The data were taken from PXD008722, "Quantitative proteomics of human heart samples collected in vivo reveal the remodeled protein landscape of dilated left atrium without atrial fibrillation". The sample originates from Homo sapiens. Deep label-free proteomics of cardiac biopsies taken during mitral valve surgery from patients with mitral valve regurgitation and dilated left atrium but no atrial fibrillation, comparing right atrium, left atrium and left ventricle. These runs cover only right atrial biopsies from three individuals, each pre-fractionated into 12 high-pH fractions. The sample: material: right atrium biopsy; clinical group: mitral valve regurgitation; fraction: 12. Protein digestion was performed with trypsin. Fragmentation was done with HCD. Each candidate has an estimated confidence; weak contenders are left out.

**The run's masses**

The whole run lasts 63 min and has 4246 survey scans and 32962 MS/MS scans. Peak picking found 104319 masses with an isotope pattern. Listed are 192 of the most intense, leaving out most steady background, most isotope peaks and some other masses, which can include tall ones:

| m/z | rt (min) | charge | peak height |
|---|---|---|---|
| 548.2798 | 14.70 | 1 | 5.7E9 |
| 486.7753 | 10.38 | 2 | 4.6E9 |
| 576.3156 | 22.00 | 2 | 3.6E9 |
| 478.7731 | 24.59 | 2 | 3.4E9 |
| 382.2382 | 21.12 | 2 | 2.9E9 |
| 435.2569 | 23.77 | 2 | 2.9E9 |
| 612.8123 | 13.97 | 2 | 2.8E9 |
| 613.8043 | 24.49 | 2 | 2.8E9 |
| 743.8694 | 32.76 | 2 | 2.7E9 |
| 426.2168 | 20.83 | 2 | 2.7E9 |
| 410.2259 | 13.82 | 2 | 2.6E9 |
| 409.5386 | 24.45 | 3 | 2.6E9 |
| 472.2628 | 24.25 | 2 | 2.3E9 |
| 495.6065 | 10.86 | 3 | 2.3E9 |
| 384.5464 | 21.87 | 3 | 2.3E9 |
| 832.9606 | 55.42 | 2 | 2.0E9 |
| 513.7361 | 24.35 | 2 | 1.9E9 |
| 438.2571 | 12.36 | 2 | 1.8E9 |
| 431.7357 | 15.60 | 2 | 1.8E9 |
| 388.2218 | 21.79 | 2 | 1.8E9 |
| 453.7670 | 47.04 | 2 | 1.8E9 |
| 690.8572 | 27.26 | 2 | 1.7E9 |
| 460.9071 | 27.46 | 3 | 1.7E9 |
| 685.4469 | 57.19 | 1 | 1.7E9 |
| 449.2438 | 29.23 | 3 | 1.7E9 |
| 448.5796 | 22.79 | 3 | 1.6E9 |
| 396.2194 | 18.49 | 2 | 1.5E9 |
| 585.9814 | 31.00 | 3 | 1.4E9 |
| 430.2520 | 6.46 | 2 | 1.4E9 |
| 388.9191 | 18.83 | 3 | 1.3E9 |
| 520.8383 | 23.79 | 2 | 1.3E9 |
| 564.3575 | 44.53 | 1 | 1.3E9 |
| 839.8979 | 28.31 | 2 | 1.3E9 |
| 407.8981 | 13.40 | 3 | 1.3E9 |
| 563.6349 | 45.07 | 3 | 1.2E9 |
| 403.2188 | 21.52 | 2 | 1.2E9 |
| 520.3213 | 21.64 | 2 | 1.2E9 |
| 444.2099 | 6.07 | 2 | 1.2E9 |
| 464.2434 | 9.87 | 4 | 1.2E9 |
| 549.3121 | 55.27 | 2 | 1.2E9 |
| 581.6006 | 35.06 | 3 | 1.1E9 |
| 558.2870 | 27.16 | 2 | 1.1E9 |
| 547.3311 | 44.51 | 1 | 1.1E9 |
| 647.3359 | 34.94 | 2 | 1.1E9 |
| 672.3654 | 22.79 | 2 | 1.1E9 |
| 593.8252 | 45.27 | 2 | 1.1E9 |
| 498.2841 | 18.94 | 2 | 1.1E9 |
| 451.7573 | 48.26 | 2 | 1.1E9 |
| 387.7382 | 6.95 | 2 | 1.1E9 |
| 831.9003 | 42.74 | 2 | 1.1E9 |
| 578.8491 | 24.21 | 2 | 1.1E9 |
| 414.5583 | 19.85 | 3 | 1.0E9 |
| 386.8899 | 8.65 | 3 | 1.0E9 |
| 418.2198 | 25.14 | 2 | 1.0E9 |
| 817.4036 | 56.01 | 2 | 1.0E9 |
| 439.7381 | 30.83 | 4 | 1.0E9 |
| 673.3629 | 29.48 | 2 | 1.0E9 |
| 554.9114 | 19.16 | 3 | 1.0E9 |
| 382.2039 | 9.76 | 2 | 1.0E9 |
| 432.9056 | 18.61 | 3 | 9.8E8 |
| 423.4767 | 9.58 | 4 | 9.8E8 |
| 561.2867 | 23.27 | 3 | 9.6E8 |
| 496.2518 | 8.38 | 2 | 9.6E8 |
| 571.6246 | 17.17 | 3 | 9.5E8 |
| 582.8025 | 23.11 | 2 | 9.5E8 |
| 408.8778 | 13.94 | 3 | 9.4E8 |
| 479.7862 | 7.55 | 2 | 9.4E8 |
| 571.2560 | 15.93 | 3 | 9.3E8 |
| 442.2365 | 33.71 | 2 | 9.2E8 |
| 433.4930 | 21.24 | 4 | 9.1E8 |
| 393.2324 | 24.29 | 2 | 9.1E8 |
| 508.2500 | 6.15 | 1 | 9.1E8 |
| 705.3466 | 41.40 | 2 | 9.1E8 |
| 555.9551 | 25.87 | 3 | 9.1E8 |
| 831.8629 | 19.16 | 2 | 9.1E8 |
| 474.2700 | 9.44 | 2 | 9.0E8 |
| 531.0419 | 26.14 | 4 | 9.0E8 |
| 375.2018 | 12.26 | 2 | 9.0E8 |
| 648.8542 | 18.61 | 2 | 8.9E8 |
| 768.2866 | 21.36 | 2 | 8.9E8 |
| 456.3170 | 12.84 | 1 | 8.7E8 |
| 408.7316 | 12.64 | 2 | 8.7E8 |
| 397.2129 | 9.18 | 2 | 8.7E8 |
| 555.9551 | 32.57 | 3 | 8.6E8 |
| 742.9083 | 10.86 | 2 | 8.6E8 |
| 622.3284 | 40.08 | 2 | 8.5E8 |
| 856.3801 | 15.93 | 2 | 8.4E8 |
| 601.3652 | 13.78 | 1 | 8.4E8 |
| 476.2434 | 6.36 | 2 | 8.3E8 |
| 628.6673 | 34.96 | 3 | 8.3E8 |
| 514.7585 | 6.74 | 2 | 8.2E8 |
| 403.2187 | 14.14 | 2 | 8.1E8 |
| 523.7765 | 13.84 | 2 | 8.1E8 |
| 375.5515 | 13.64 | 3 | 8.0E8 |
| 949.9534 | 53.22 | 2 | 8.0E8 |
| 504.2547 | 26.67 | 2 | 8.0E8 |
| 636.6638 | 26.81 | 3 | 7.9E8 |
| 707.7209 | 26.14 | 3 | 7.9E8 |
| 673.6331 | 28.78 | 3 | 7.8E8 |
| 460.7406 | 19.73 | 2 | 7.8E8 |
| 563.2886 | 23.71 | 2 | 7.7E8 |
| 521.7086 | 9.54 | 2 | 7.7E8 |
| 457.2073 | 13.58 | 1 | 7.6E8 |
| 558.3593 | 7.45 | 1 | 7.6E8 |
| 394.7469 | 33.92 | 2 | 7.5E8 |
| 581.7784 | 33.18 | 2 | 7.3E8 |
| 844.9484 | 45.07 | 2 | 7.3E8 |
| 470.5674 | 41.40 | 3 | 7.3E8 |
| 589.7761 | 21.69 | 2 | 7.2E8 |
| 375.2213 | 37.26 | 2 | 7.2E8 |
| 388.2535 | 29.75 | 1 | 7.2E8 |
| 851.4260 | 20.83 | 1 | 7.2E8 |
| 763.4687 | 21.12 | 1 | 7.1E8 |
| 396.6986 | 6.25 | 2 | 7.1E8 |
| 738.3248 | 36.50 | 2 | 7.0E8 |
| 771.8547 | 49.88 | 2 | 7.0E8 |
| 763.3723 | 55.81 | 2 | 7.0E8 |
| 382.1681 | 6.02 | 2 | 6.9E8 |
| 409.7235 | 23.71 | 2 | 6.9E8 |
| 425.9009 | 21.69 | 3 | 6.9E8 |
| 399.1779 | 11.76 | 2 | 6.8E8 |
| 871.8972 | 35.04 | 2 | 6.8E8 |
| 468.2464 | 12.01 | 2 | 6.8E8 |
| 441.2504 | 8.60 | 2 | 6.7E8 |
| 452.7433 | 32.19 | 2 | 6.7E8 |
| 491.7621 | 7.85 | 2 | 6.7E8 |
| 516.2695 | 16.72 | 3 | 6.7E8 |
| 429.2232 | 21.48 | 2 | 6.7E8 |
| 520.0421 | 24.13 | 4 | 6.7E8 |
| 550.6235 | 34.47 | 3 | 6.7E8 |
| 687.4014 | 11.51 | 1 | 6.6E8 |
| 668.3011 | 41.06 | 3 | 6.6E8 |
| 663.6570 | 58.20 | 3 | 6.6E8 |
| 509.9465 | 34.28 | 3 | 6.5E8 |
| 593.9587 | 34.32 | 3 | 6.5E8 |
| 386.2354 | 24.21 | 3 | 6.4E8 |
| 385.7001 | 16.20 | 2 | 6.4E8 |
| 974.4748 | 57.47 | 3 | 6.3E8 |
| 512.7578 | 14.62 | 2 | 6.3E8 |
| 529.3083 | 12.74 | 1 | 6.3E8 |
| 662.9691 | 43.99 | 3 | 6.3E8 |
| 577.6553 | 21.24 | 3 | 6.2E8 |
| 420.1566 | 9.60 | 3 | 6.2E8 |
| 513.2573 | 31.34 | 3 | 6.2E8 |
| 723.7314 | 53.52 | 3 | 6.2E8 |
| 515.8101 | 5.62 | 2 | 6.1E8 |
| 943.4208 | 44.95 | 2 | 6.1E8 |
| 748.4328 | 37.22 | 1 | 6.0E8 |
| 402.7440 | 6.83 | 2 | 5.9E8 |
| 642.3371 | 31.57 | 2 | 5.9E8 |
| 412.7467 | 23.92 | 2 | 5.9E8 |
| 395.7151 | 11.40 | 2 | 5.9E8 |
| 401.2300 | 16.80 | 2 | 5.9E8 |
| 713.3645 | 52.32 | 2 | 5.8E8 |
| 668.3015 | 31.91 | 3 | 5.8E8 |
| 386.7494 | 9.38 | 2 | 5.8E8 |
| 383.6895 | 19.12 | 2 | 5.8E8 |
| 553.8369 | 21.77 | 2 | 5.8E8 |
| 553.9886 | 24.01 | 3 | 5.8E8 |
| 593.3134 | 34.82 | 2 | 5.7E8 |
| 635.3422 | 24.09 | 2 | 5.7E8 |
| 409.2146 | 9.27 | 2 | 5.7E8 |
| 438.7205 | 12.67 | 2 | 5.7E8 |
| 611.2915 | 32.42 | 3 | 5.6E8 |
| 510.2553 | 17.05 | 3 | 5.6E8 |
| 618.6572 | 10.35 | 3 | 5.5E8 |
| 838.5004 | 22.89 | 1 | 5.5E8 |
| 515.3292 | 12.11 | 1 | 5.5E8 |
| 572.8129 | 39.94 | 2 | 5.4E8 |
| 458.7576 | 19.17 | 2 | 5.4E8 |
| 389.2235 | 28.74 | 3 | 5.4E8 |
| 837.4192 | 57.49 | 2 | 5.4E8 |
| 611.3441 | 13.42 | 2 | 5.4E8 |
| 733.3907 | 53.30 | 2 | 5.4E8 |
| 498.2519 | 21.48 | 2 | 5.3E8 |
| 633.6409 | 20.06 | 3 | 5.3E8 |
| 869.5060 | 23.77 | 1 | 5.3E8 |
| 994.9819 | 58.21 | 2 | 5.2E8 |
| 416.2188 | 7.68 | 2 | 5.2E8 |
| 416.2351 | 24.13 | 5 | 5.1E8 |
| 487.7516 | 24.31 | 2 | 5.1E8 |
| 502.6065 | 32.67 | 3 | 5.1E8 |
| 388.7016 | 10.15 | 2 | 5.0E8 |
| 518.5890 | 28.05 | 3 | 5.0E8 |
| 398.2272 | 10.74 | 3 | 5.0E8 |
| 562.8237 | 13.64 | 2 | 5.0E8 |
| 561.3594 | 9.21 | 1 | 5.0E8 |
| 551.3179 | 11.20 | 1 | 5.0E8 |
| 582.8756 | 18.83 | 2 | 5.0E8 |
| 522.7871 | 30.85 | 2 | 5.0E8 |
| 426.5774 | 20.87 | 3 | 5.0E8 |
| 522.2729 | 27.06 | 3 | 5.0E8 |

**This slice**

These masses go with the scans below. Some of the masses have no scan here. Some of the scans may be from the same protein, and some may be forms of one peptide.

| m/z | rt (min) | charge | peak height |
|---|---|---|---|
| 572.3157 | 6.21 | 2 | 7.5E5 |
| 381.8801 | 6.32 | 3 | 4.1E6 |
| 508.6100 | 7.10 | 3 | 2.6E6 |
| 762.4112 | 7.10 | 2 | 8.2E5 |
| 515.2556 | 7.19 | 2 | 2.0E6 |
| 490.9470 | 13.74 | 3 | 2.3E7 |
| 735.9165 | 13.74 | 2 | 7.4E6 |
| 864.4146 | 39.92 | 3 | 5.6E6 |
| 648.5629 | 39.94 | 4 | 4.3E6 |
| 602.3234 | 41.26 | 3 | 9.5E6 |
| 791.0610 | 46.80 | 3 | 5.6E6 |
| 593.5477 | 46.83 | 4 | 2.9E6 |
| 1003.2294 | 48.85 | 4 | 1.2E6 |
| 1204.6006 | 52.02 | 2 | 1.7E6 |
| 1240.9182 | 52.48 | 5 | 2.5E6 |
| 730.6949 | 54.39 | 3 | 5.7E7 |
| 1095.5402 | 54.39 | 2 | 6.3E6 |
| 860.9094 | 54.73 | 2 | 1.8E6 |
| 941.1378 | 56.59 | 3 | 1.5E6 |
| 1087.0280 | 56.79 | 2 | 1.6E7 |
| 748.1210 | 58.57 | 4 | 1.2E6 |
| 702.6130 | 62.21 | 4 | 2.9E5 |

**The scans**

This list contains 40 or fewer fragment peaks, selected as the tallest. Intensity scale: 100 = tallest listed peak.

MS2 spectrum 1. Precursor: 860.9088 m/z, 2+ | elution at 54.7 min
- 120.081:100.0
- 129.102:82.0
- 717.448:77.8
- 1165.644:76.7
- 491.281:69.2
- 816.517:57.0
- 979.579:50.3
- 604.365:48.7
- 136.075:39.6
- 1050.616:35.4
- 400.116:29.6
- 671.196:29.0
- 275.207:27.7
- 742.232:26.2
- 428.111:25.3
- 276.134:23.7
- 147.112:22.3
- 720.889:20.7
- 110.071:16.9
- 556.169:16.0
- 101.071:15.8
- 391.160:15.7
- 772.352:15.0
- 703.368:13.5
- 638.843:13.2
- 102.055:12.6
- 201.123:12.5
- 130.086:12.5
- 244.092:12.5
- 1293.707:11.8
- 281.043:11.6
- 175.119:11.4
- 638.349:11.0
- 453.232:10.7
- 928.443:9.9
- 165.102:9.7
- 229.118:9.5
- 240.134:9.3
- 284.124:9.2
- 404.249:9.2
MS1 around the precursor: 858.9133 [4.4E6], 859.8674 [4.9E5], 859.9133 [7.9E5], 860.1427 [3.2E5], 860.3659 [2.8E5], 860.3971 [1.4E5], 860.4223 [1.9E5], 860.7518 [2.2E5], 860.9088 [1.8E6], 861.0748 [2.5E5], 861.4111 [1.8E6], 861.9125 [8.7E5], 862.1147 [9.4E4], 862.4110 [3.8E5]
What it could be: {"C[Trioxidation]EFQDAYVLLSEKK": "90%"}
From: 60 kDa heat shock protein, mitochondrial (HSPD1, P10809)
Peak annotations: 120.081 [Imm-F], 129.102 [y1-H2O], 717.448 [y6], 1165.644 [y10], 491.281 [y4], 816.517 [y7], 979.579 [y8], 604.365 [y5], 136.075 [Imm-Y], 1050.616 [y9], 400.116 [a3], 671.196 [b5], 275.207 [y2], 742.232 [b6], 428.111 [b3], 276.134 [int FQ], 147.112 [y1], 720.889 [y12^2], 556.169 [b4], 101.071 [Imm-Q], 391.160 [int FQD], 638.843 [y11-NH3^2], 102.055 [Imm-E], 201.123 [int LS], 130.086 [y1-NH3], 244.092 [int QD], 1293.707 [y11], 281.043 [b2], 638.349 [y11-H2O^2], 404.249 [y3]

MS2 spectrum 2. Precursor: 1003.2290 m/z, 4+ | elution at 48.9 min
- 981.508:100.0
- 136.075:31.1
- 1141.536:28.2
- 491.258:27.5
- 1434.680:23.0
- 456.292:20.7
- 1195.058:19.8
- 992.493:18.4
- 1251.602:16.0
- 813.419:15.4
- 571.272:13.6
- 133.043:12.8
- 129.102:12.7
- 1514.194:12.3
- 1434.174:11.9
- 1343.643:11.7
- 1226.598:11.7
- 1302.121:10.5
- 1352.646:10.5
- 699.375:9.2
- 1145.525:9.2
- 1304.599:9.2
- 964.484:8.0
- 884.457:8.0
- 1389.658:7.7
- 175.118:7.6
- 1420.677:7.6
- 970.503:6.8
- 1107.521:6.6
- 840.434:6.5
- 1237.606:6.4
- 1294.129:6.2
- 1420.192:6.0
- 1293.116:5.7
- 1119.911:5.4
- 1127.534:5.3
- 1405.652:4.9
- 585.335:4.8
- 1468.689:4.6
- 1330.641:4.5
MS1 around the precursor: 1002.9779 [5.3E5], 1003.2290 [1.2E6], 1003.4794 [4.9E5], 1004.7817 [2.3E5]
What it could be: {"ELGLREENEGVYNGSWGGRGEVITTYC[Carbamidomethyl]PANNEPIAR isolated at M+2": "90%"}
From: Alpha-aminoadipic semialdehyde dehydrogenase (ALDH7A1, P49419)
Peak annotations: 981.508 [y9], 136.075 [Imm-Y], 1141.536 [y10], 491.258 [y9^2], 1434.680 [b26^2 isotope], 456.292 [y4], 1195.058 [b22^2], 1251.602 [b23^2], 813.419 [y7], 571.272 [y10^2], 133.043 [Imm-C(cam)], 1514.194 [b27^2], 1434.174 [b26^2], 1343.643 [b25-H2O^2], 1226.598 [b11], 1302.121 [b24^2], 1352.646 [b25^2], 699.375 [y6], 1145.525 [b21^2], 1304.599 [y11], 964.484 [y9-NH3], 884.457 [y8], 1389.658 [b12], 175.118 [y1], 1293.116 [b24-H2O^2], 1127.534 [b10], 1405.652 [y12], 585.335 [y5]

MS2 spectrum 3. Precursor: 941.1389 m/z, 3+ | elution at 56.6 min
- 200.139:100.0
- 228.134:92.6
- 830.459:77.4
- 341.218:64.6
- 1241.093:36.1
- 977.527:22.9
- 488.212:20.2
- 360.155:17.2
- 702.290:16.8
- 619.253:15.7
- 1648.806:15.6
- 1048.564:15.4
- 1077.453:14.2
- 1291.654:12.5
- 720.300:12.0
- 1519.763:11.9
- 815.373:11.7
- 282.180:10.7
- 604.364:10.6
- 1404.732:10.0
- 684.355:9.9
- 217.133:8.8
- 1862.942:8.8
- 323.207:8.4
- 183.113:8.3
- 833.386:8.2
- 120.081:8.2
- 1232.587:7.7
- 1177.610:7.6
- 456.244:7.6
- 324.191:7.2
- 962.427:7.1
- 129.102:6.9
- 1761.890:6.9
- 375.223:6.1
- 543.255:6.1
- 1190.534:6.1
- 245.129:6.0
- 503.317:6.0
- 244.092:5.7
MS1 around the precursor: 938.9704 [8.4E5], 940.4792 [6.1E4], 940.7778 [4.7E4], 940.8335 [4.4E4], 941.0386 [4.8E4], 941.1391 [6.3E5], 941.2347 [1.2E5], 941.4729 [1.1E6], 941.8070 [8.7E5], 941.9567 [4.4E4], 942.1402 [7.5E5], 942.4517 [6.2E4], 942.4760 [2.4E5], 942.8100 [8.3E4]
What it could be: {"NLIPFDQMTIEDLNEAFPETKLDK": "99%"}
From: ATP synthase peripheral stalk subunit d, mitochondrial (ATP5PD, O75947)
Peak annotations: 200.139 [a2], 228.134 [b2], 830.459 [y7], 341.218 [b3], 1241.093 [y21^2], 977.527 [y8], 488.212 [int PFDQ], 360.155 [int PFD], 619.253 [int PFDQM], 1648.806 [y14], 1048.564 [y9], 1291.654 [y11], 720.300 [int PFDQMT], 1519.763 [y13], 604.364 [y5], 1404.732 [y12], 684.355 [int PETKLD], 217.133 [int PF-CO], 1862.942 [y16], 323.207 [b3-H2O], 120.081 [Imm-F], 1232.587 [y21-NH3^2], 1177.610 [y10], 456.244 [int PETK], 324.191 [b3-NH3], 129.102 [y1-H2O], 1761.890 [y15], 375.223 [y3], 245.129 [int PF], 503.317 [y4], 244.092 [int DQ]

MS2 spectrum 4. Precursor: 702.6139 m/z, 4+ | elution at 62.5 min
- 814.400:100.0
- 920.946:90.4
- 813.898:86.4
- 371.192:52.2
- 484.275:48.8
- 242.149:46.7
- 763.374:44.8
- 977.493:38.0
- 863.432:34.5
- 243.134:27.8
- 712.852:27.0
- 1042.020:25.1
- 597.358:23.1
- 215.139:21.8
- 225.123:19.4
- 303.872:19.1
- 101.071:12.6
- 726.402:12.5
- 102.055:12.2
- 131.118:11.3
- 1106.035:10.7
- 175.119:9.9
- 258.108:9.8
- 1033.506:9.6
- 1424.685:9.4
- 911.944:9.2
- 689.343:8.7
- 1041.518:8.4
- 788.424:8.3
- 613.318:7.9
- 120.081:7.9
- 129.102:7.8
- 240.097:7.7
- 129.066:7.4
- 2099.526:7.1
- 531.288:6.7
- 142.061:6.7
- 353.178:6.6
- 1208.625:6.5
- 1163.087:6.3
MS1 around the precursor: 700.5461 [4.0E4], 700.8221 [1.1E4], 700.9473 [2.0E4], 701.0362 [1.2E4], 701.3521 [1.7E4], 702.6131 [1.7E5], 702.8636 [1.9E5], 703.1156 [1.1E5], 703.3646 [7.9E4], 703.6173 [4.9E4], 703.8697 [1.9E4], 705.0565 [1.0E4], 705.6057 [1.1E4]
What it could be: {"IQEIIEQLDVTTSEYEKEKLNER": "99%"}
From: 60 kDa heat shock protein, mitochondrial (HSPD1, P10809)
Peak annotations: 814.400 [y13^2 isotope], 920.946 [y15^2], 813.898 [y13^2], 371.192 [b3], 484.275 [b4], 242.149 [b2], 763.374 [y12^2], 977.493 [y16^2], 863.432 [y14^2], 243.134 [int EI], 712.852 [y11^2], 597.358 [b5], 215.139 [int EI-CO], 225.123 [b2-NH3], 101.071 [Imm-Q], 726.402 [b6], 102.055 [Imm-E], 1106.035 [y18^2], 175.119 [y1], 258.108 [int QE], 1424.685 [y11], 911.944 [y15-H2O^2], 1041.518 [y17^2], 788.424 [y6], 240.097 [int QE-H2O], 531.288 [y4], 353.178 [b3-H2O], 1208.625 [y9]

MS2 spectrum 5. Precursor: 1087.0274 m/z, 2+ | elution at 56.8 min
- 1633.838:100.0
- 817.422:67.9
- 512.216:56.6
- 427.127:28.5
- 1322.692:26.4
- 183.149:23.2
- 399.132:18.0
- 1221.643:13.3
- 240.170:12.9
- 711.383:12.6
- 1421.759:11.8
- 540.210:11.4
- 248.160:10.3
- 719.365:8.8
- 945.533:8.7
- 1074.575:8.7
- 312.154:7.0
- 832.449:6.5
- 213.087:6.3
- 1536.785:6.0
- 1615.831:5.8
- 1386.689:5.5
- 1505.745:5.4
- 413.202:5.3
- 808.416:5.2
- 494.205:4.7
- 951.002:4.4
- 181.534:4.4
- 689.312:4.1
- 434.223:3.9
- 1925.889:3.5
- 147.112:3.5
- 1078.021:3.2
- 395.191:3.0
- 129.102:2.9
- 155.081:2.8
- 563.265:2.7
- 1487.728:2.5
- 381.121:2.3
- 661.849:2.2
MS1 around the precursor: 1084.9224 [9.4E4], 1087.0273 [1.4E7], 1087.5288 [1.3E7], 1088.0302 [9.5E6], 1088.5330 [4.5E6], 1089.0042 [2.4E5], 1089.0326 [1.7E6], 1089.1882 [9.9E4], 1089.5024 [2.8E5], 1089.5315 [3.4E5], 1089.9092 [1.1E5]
What it could be: {"C[Pyro-carbamidomethyl]EGPIPDVTFELLREGETK": "75%"}
From: Alpha-1B-glycoprotein (A1BG, P04217), if the peptide is right
Peak annotations: 1633.838 [y14], 817.422 [y14^2], 512.216 [a5], 427.127 [b4], 1322.692 [y11], 399.132 [a4], 1221.643 [y10], 711.383 [y12^2], 1421.759 [y12], 540.210 [b5], 248.160 [y2], 719.365 [y6], 945.533 [y8], 1074.575 [y9], 312.154 [int PDV], 832.449 [y7], 213.087 [int PD], 1536.785 [y13], 1615.831 [y14-H2O], 413.202 [int PDVT], 808.416 [y14-H2O^2], 951.002 [y17^2], 689.312 [int PDVTFE], 434.223 [y4], 1925.889 [b17], 147.112 [y1], 1078.021 [prec-H2O^2], 129.102 [y1-H2O], 155.081 [int GP], 563.265 [y5], 661.849 [y11^2]

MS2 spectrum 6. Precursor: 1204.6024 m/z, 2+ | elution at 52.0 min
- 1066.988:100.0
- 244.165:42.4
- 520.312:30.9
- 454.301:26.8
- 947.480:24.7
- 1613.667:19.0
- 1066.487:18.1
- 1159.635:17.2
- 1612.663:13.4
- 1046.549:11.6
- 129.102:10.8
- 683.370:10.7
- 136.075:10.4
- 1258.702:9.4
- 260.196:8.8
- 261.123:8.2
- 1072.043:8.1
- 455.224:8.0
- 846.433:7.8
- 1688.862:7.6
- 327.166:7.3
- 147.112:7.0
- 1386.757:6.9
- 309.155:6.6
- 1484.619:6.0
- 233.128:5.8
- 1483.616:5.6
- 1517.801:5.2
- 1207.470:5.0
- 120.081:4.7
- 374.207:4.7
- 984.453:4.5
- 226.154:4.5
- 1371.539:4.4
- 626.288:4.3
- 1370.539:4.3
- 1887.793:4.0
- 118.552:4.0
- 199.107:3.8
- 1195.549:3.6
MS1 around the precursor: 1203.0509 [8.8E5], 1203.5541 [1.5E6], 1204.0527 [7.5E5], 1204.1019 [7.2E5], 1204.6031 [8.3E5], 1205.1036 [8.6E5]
What it could be: unknown

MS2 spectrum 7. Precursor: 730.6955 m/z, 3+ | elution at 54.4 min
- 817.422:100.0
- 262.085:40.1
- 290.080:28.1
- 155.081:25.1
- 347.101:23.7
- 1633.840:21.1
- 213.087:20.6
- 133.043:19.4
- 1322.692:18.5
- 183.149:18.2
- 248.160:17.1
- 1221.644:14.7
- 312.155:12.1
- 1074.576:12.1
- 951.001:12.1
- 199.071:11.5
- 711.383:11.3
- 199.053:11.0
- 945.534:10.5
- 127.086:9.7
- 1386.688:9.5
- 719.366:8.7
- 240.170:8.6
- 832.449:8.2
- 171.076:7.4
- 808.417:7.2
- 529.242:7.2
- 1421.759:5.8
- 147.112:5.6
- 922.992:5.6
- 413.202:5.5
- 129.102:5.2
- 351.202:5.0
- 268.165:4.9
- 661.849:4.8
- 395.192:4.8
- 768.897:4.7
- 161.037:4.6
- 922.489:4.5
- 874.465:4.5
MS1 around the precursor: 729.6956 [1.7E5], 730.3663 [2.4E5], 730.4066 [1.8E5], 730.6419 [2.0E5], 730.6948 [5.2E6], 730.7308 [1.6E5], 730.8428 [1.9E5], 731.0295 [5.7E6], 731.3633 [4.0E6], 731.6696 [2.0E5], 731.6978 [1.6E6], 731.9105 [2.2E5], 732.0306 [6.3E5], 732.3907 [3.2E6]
What it could be: {"C[Carbamidomethyl]EGPIPDVTFELLREGETK": "99%"}
From: Alpha-1B-glycoprotein (A1BG, P04217)
Peak annotations: 817.422 [y14^2], 262.085 [a2], 290.080 [b2], 155.081 [int GP], 347.101 [b3], 1633.840 [y14], 213.087 [int PD], 133.043 [a1], 1322.692 [y11], 248.160 [y2], 1221.644 [y10], 312.155 [int PDV], 1074.576 [y9], 951.001 [y17^2], 711.383 [y12^2], 945.534 [y8], 127.086 [int GP-CO], 719.366 [y6], 832.449 [y7], 808.417 [y14-H2O^2], 1421.759 [y12], 147.112 [y1], 922.992 [y16^2 isotope], 413.202 [int PDVT], 129.102 [y1-H2O], 268.165 [int GPI], 661.849 [y11^2], 768.897 [y13^2], 922.489 [y16^2]

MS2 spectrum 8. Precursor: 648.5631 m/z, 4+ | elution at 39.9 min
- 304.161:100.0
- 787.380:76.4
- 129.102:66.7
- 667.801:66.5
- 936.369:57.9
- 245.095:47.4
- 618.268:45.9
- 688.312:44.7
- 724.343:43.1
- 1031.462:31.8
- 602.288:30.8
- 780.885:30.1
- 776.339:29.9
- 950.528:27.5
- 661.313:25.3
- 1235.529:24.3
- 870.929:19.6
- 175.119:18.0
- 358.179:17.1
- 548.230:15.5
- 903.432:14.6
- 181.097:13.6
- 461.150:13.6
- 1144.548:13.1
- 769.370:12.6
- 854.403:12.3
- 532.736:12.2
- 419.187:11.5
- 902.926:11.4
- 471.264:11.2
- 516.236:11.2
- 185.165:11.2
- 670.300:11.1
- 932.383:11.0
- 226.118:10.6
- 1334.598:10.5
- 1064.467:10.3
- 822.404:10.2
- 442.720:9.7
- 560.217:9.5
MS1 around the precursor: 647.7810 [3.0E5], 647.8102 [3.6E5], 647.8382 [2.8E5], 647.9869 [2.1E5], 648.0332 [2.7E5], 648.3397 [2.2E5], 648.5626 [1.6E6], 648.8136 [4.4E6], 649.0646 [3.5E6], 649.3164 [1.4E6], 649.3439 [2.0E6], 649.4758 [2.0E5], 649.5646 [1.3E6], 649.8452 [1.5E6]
What it could be: {"VKDTEDVPM[Oxidation]ILVGNKC[Carbamidomethyl]DLEDER": "98%"}
From: Ras-related protein Rap-1A (RAP1A, P62834)
Peak annotations: 304.161 [y2], 787.380 [b7], 667.801 [y11^2], 936.369 [y7], 245.095 [int PM[Oxidation]], 618.268 [y10^2], 688.312 [b6], 724.343 [y12^2], 1031.462 [b9], 602.288 [y15^3], 780.885 [y13^2], 776.339 [y6], 661.313 [y5], 1235.529 [y10], 870.929 [y15-CH4SO^2], 175.119 [y1], 358.179 [int PM[Oxidation]I], 548.230 [y4], 903.432 [y15^2 isotope], 461.150 [int DTED], 1144.548 [b10], 769.370 [b7-H2O], 854.403 [y14^2], 532.736 [y8^2], 419.187 [y3], 902.926 [y15^2], 471.264 [int PM[Oxidation]IL], 516.236 [b9^2], 670.300 [b6-H2O], 1334.598 [y11], 1064.467 [y8], 822.404 [y14-CH4SO^2], 442.720 [b8^2]

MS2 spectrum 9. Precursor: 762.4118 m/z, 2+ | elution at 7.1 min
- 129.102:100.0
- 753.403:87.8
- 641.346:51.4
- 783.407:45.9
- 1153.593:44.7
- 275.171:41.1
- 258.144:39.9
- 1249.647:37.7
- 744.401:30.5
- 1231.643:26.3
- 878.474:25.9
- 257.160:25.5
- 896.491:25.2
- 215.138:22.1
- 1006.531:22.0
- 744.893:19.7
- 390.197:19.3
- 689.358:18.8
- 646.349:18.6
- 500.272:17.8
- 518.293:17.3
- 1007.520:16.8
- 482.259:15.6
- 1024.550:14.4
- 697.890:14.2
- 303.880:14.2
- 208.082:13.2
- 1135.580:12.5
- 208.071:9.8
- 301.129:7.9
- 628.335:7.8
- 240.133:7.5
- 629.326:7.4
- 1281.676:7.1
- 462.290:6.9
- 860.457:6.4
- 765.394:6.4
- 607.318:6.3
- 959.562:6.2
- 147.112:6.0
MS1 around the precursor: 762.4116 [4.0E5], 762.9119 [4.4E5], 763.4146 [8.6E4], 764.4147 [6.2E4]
What it could be: {"ELKEQLHQKDQK": "99%"}
From: A-kinase anchor protein 13 (AKAP13, Q12802)
Peak annotations: 129.102 [y1-H2O], 753.403 [prec-H2O^2], 641.346 [y10^2], 783.407 [y6], 1153.593 [y9], 275.171 [y2], 258.144 [y2-NH3], 1249.647 [b10], 1231.643 [b10-H2O], 878.474 [b7], 257.160 [y2-H2O], 896.491 [y7], 215.138 [a2], 1006.531 [b8], 390.197 [y3], 689.358 [b11^2], 646.349 [y5], 500.272 [b4], 518.293 [y4], 1007.520 [y8-NH3], 482.259 [b4-H2O], 1024.550 [y8], 697.890 [y11^2], 1135.580 [y9-H2O], 629.326 [y5-NH3], 1281.676 [y10], 860.457 [b7-H2O], 765.394 [y6-H2O], 147.112 [y1]

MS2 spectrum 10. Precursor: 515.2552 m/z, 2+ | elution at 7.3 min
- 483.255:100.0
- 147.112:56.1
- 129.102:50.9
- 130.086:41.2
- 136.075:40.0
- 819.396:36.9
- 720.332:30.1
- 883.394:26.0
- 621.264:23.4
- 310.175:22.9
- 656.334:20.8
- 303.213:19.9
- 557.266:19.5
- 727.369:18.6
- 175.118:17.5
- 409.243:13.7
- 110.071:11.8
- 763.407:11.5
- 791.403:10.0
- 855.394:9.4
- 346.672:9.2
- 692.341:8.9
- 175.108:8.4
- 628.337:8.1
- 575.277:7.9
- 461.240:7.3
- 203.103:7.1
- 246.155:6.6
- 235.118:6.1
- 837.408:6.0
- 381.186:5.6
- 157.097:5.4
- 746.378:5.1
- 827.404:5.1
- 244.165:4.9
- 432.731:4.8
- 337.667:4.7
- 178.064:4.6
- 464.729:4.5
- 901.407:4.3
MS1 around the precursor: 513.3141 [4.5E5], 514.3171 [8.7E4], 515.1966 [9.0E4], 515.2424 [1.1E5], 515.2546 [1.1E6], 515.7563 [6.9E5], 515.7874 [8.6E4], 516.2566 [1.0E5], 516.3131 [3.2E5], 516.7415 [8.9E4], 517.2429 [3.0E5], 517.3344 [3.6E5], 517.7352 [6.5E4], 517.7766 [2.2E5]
What it could be: {"TTM[Oxidation]RDVYK": "99%"}
From: Rab GDP dissociation inhibitor beta (GDI2, P50395)
Peak annotations: 483.255 [prec-CH4SO^2], 147.112 [y1], 129.102 [y1-H2O], 130.086 [y1-NH3], 136.075 [Imm-Y], 819.396 [b7-CH4SO], 720.332 [b6], 883.394 [b7], 621.264 [b5], 310.175 [y2], 656.334 [b6-CH4SO], 557.266 [b5-CH4SO], 409.243 [y3], 763.407 [y6-CH4SO], 692.341 [a6], 175.108 [a2], 203.103 [b2], 827.404 [y6], 432.731 [y7-CH4SO^2], 464.729 [y7^2]

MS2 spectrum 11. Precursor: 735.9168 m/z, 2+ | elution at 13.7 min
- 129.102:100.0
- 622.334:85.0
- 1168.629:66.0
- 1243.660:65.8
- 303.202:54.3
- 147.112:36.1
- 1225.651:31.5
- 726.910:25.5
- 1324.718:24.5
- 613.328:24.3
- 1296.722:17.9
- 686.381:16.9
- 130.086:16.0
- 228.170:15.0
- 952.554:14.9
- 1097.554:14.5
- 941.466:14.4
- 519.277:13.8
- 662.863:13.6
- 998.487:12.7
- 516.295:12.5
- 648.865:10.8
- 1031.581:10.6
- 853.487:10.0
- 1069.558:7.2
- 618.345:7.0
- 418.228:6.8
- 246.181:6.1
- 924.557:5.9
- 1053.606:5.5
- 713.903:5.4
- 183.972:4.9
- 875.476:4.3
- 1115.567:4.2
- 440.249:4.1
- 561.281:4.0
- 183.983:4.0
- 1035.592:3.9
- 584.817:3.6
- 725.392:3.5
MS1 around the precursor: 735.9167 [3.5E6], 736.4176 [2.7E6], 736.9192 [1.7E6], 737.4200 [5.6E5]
What it could be: {"VKPDRTGVVTDGVK": "99%"}
From: Electron transfer flavoprotein subunit beta (ETFB, P38117)
Peak annotations: 129.102 [y1-H2O], 622.334 [y12^2], 1168.629 [b11], 1243.660 [y12], 303.202 [y3], 147.112 [y1], 1225.651 [b12], 726.910 [prec-H2O^2], 1324.718 [b13], 613.328 [b12^2], 1296.722 [a13], 686.381 [y13^2], 130.086 [y1-NH3], 228.170 [b2], 952.554 [b9], 519.277 [y5], 662.863 [b13^2], 516.295 [y10^2], 1031.581 [y10], 853.487 [b8], 618.345 [y6], 418.228 [y4], 246.181 [y2], 924.557 [a9], 1053.606 [b10], 875.476 [y9], 440.249 [b4], 1035.592 [b10-H2O], 584.817 [b11^2]

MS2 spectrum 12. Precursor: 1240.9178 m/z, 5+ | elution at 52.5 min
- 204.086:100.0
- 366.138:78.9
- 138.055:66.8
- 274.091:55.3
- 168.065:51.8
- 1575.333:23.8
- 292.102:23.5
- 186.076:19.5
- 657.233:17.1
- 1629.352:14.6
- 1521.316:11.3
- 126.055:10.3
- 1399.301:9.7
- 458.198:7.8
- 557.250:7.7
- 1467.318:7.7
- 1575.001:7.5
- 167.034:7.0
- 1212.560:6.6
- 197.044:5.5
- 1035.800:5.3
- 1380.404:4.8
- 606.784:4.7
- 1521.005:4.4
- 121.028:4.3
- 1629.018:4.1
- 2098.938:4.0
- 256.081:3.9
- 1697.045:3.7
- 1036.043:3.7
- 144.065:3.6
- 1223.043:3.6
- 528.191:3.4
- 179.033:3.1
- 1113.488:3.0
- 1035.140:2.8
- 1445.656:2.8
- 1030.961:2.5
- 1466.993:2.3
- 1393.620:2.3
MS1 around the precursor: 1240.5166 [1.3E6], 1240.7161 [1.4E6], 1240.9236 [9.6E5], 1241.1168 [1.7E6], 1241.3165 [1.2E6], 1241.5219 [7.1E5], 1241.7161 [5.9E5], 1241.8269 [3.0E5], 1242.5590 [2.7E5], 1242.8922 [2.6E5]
What it could be: unidentified

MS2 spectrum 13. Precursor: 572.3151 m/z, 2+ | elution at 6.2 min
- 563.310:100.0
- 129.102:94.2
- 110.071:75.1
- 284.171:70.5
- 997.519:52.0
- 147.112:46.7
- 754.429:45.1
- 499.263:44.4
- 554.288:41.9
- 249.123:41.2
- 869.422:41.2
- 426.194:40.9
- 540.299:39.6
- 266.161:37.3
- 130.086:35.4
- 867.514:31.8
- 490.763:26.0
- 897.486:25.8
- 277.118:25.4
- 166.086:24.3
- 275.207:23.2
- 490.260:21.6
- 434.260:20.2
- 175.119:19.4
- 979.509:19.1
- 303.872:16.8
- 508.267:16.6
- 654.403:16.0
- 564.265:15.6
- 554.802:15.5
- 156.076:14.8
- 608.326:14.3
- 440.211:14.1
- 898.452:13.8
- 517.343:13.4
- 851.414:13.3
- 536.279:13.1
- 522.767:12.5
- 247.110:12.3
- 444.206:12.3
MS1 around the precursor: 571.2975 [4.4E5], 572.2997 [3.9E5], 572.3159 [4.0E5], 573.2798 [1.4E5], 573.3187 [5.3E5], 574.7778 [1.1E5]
What it could be: {"EFLHRGEKK": "90%"}
From: Serine protease HTRA2, mitochondrial (HTRA2, O43464)
Peak annotations: 563.310 [prec-H2O^2], 129.102 [y1-H2O], 110.071 [Imm-H], 997.519 [b8], 147.112 [y1], 754.429 [y6], 499.263 [b8^2], 249.123 [a2], 869.422 [b7], 130.086 [y1-NH3], 867.514 [y7], 490.763 [b8-H2O^2 isotope], 277.118 [b2], 275.207 [y2], 490.260 [b8-H2O^2], 434.260 [y7^2], 979.509 [b8-H2O], 851.414 [b7-H2O]

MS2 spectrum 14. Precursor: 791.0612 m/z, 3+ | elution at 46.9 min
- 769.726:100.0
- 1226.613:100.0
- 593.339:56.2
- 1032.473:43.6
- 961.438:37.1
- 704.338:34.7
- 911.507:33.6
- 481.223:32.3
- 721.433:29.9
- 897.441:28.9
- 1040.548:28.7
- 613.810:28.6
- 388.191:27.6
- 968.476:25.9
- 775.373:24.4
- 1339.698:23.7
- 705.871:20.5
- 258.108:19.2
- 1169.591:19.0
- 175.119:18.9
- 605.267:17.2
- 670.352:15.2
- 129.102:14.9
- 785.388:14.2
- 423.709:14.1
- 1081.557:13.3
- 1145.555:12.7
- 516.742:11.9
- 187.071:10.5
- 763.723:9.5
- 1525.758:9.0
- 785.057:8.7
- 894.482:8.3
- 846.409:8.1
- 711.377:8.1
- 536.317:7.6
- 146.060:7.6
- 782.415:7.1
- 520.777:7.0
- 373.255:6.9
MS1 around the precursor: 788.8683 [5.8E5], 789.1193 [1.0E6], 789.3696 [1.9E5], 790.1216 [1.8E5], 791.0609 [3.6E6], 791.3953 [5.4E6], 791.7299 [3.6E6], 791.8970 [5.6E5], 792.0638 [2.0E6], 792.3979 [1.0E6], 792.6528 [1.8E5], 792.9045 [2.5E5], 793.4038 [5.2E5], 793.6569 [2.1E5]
What it could be: {"RM[Oxidation]ATEVAADALGEEW[Trp->Kynurenin]KGYVVR": "90%"}
From: Small ribosomal subunit protein eS6 (RPS6, P62753)
Peak annotations: 769.726 [prec-CH4SO^3], 1226.613 [y10], 593.339 [y5], 1032.473 [b10], 961.438 [b9], 704.338 [b6], 911.507 [y7], 481.223 [b9^2], 721.433 [y6], 897.441 [b9-CH4SO], 1040.548 [y8], 613.810 [y10^2], 388.191 [b7^2], 968.476 [b10-CH4SO], 775.373 [b7], 1339.698 [y11], 705.871 [y12^2], 258.108 [int AAD], 1169.591 [y9], 175.119 [y1], 605.267 [b5], 670.352 [y11^2], 785.388 [prec-NH3^3], 423.709 [b8^2], 1081.557 [b11-CH4SO], 1145.555 [b11], 516.742 [b10^2], 187.071 [int AD], 1525.758 [y13], 785.057 [prec-H2O^3], 894.482 [y7-NH3], 846.409 [b8], 711.377 [b7-CH4SO], 536.317 [y4], 782.415 [b8-CH4SO], 520.777 [y8^2], 373.255 [y3]

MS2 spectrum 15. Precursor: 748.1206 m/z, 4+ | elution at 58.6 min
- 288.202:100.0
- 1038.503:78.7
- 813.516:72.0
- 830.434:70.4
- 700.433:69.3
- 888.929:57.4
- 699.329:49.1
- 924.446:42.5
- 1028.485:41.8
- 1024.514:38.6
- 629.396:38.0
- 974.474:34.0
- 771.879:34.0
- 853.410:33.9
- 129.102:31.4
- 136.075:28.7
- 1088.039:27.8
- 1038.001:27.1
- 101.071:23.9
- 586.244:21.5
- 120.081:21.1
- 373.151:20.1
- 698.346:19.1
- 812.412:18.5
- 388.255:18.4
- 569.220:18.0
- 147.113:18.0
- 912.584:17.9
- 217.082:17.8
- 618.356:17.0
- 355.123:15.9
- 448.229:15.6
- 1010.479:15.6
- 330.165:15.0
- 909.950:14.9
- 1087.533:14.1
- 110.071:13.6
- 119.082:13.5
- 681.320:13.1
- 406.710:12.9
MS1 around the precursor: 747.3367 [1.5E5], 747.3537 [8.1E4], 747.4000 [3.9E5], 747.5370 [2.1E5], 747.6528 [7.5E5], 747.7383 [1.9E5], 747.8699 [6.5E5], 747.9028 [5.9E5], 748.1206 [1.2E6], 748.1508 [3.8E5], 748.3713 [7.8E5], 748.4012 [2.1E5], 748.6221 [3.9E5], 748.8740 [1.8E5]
What it could be: {"QDQVDILTDLAAYFEEIGHPDSKDIR isolated at M+1": "99%"}
From: Spectrin alpha chain, erythrocytic 1 (SPTA1, P02549)
Peak annotations: 288.202 [y2], 1038.503 [y18^2], 830.434 [y7], 888.929 [y15^2], 699.329 [b6], 924.446 [y16^2], 1028.485 [b9], 1024.514 [y9], 771.879 [y13^2], 853.410 [y14^2], 136.075 [Imm-Y], 101.071 [a1], 586.244 [b5], 120.081 [Imm-F], 698.346 [y12^2], 812.412 [b7], 569.220 [b5-NH3], 217.082 [int TD], 618.356 [y5], 355.123 [b3-NH3], 1010.479 [b9-H2O], 330.165 [int LTD], 110.071 [Imm-H], 681.320 [b6-H2O]

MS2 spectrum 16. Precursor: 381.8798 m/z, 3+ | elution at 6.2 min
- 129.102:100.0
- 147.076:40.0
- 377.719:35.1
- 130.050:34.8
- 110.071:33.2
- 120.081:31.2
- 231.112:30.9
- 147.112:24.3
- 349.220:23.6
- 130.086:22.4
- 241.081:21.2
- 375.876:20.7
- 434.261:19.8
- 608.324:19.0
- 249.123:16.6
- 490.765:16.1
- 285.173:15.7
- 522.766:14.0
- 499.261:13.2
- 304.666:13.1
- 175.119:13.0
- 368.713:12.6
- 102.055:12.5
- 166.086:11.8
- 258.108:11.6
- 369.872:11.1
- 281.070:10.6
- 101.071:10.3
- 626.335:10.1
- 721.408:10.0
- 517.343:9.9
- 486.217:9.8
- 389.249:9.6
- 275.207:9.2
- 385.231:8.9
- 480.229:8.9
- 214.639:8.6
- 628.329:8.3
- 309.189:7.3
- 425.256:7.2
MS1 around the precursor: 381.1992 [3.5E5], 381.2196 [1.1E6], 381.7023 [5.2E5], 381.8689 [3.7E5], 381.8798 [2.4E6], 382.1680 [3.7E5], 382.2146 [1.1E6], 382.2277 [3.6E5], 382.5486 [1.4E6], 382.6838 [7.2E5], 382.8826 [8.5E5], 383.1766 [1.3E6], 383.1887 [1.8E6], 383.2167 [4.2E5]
The same neutral mass as scan 13, at another charge and at about the same time. The peaks in common include that scan's b8^2, y1, y2 and y7^2.
What it could be: {"EFLHRGEKK": "99%"}
From: Serine protease HTRA2, mitochondrial (HTRA2, O43464)
Peak annotations: 129.102 [y1-H2O], 377.719 [y6^2], 110.071 [Imm-H], 120.081 [Imm-F], 147.112 [y1], 130.086 [y1-NH3], 375.876 [prec-H2O^3], 434.261 [y7^2], 249.123 [a2], 499.261 [b8^2], 368.713 [y6-H2O^2], 102.055 [a1], 275.207 [y2], 480.229 [int HRGE], 309.189 [y5^2], 425.256 [y7-H2O^2]

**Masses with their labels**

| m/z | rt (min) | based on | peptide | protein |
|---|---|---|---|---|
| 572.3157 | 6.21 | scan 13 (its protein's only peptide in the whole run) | EFLHRGEKK | HTRA2 (rests on one peptide) |
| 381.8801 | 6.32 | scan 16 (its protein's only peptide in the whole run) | EFLHRGEKK | HTRA2 (rests on one peptide) |
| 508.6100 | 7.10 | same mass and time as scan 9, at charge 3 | ELKEQLHQKDQK | AKAP13 |
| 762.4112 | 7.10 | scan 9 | ELKEQLHQKDQK | AKAP13 |
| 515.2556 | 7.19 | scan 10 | TTM[Oxidation]RDVYK | GDI2 |
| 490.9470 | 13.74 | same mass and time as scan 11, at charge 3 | VKPDRTGVVTDGVK | ETFB |
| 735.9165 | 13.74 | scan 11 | VKPDRTGVVTDGVK | ETFB |
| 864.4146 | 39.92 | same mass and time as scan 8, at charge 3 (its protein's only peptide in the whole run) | VKDTEDVPM[Oxidation]ILVGNKC[Carbamidomethyl]DLEDER | RAP1A (rests on one peptide) |
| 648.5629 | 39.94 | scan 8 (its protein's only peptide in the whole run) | VKDTEDVPM[Oxidation]ILVGNKC[Carbamidomethyl]DLEDER | RAP1A (rests on one peptide) |
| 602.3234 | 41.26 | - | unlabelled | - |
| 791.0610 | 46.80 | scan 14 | RM[Oxidation]ATEVAADALGEEW[Trp->Kynurenin]KGYVVR | RPS6 |
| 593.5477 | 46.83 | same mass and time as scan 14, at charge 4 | RM[Oxidation]ATEVAADALGEEW[Trp->Kynurenin]KGYVVR | RPS6 |
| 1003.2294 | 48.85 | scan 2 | ELGLREENEGVYNGSWGGRGEVITTYC[Carbamidomethyl]PANNEPIAR isolated at M+2 | ALDH7A1 |
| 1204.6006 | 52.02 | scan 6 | unlabelled | - |
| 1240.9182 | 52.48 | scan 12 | unlabelled | - |
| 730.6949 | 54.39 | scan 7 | C[Carbamidomethyl]EGPIPDVTFELLREGETK | A1BG |
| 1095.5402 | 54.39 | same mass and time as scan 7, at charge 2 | C[Carbamidomethyl]EGPIPDVTFELLREGETK | A1BG |
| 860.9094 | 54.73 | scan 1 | C[Trioxidation]EFQDAYVLLSEKK | HSPD1 |
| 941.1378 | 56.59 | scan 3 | NLIPFDQMTIEDLNEAFPETKLDK | ATP5PD |
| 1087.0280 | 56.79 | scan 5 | C[Pyro-carbamidomethyl]EGPIPDVTFELLREGETK (uncertain) | A1BG, if the peptide is right |
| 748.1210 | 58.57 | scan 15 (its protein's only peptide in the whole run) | QDQVDILTDLAAYFEEIGHPDSKDIR isolated at M+1 | SPTA1 (rests on one peptide) |
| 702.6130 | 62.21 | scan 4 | IQEIIEQLDVTTSEYEKEKLNER | HSPD1 |

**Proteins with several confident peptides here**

- Scans 1 and 4: 2 peptides of 60 kDa heat shock protein, mitochondrial (HSPD1, P10809). These scans cover residues 237-250 and 371-393 of its 573 residues.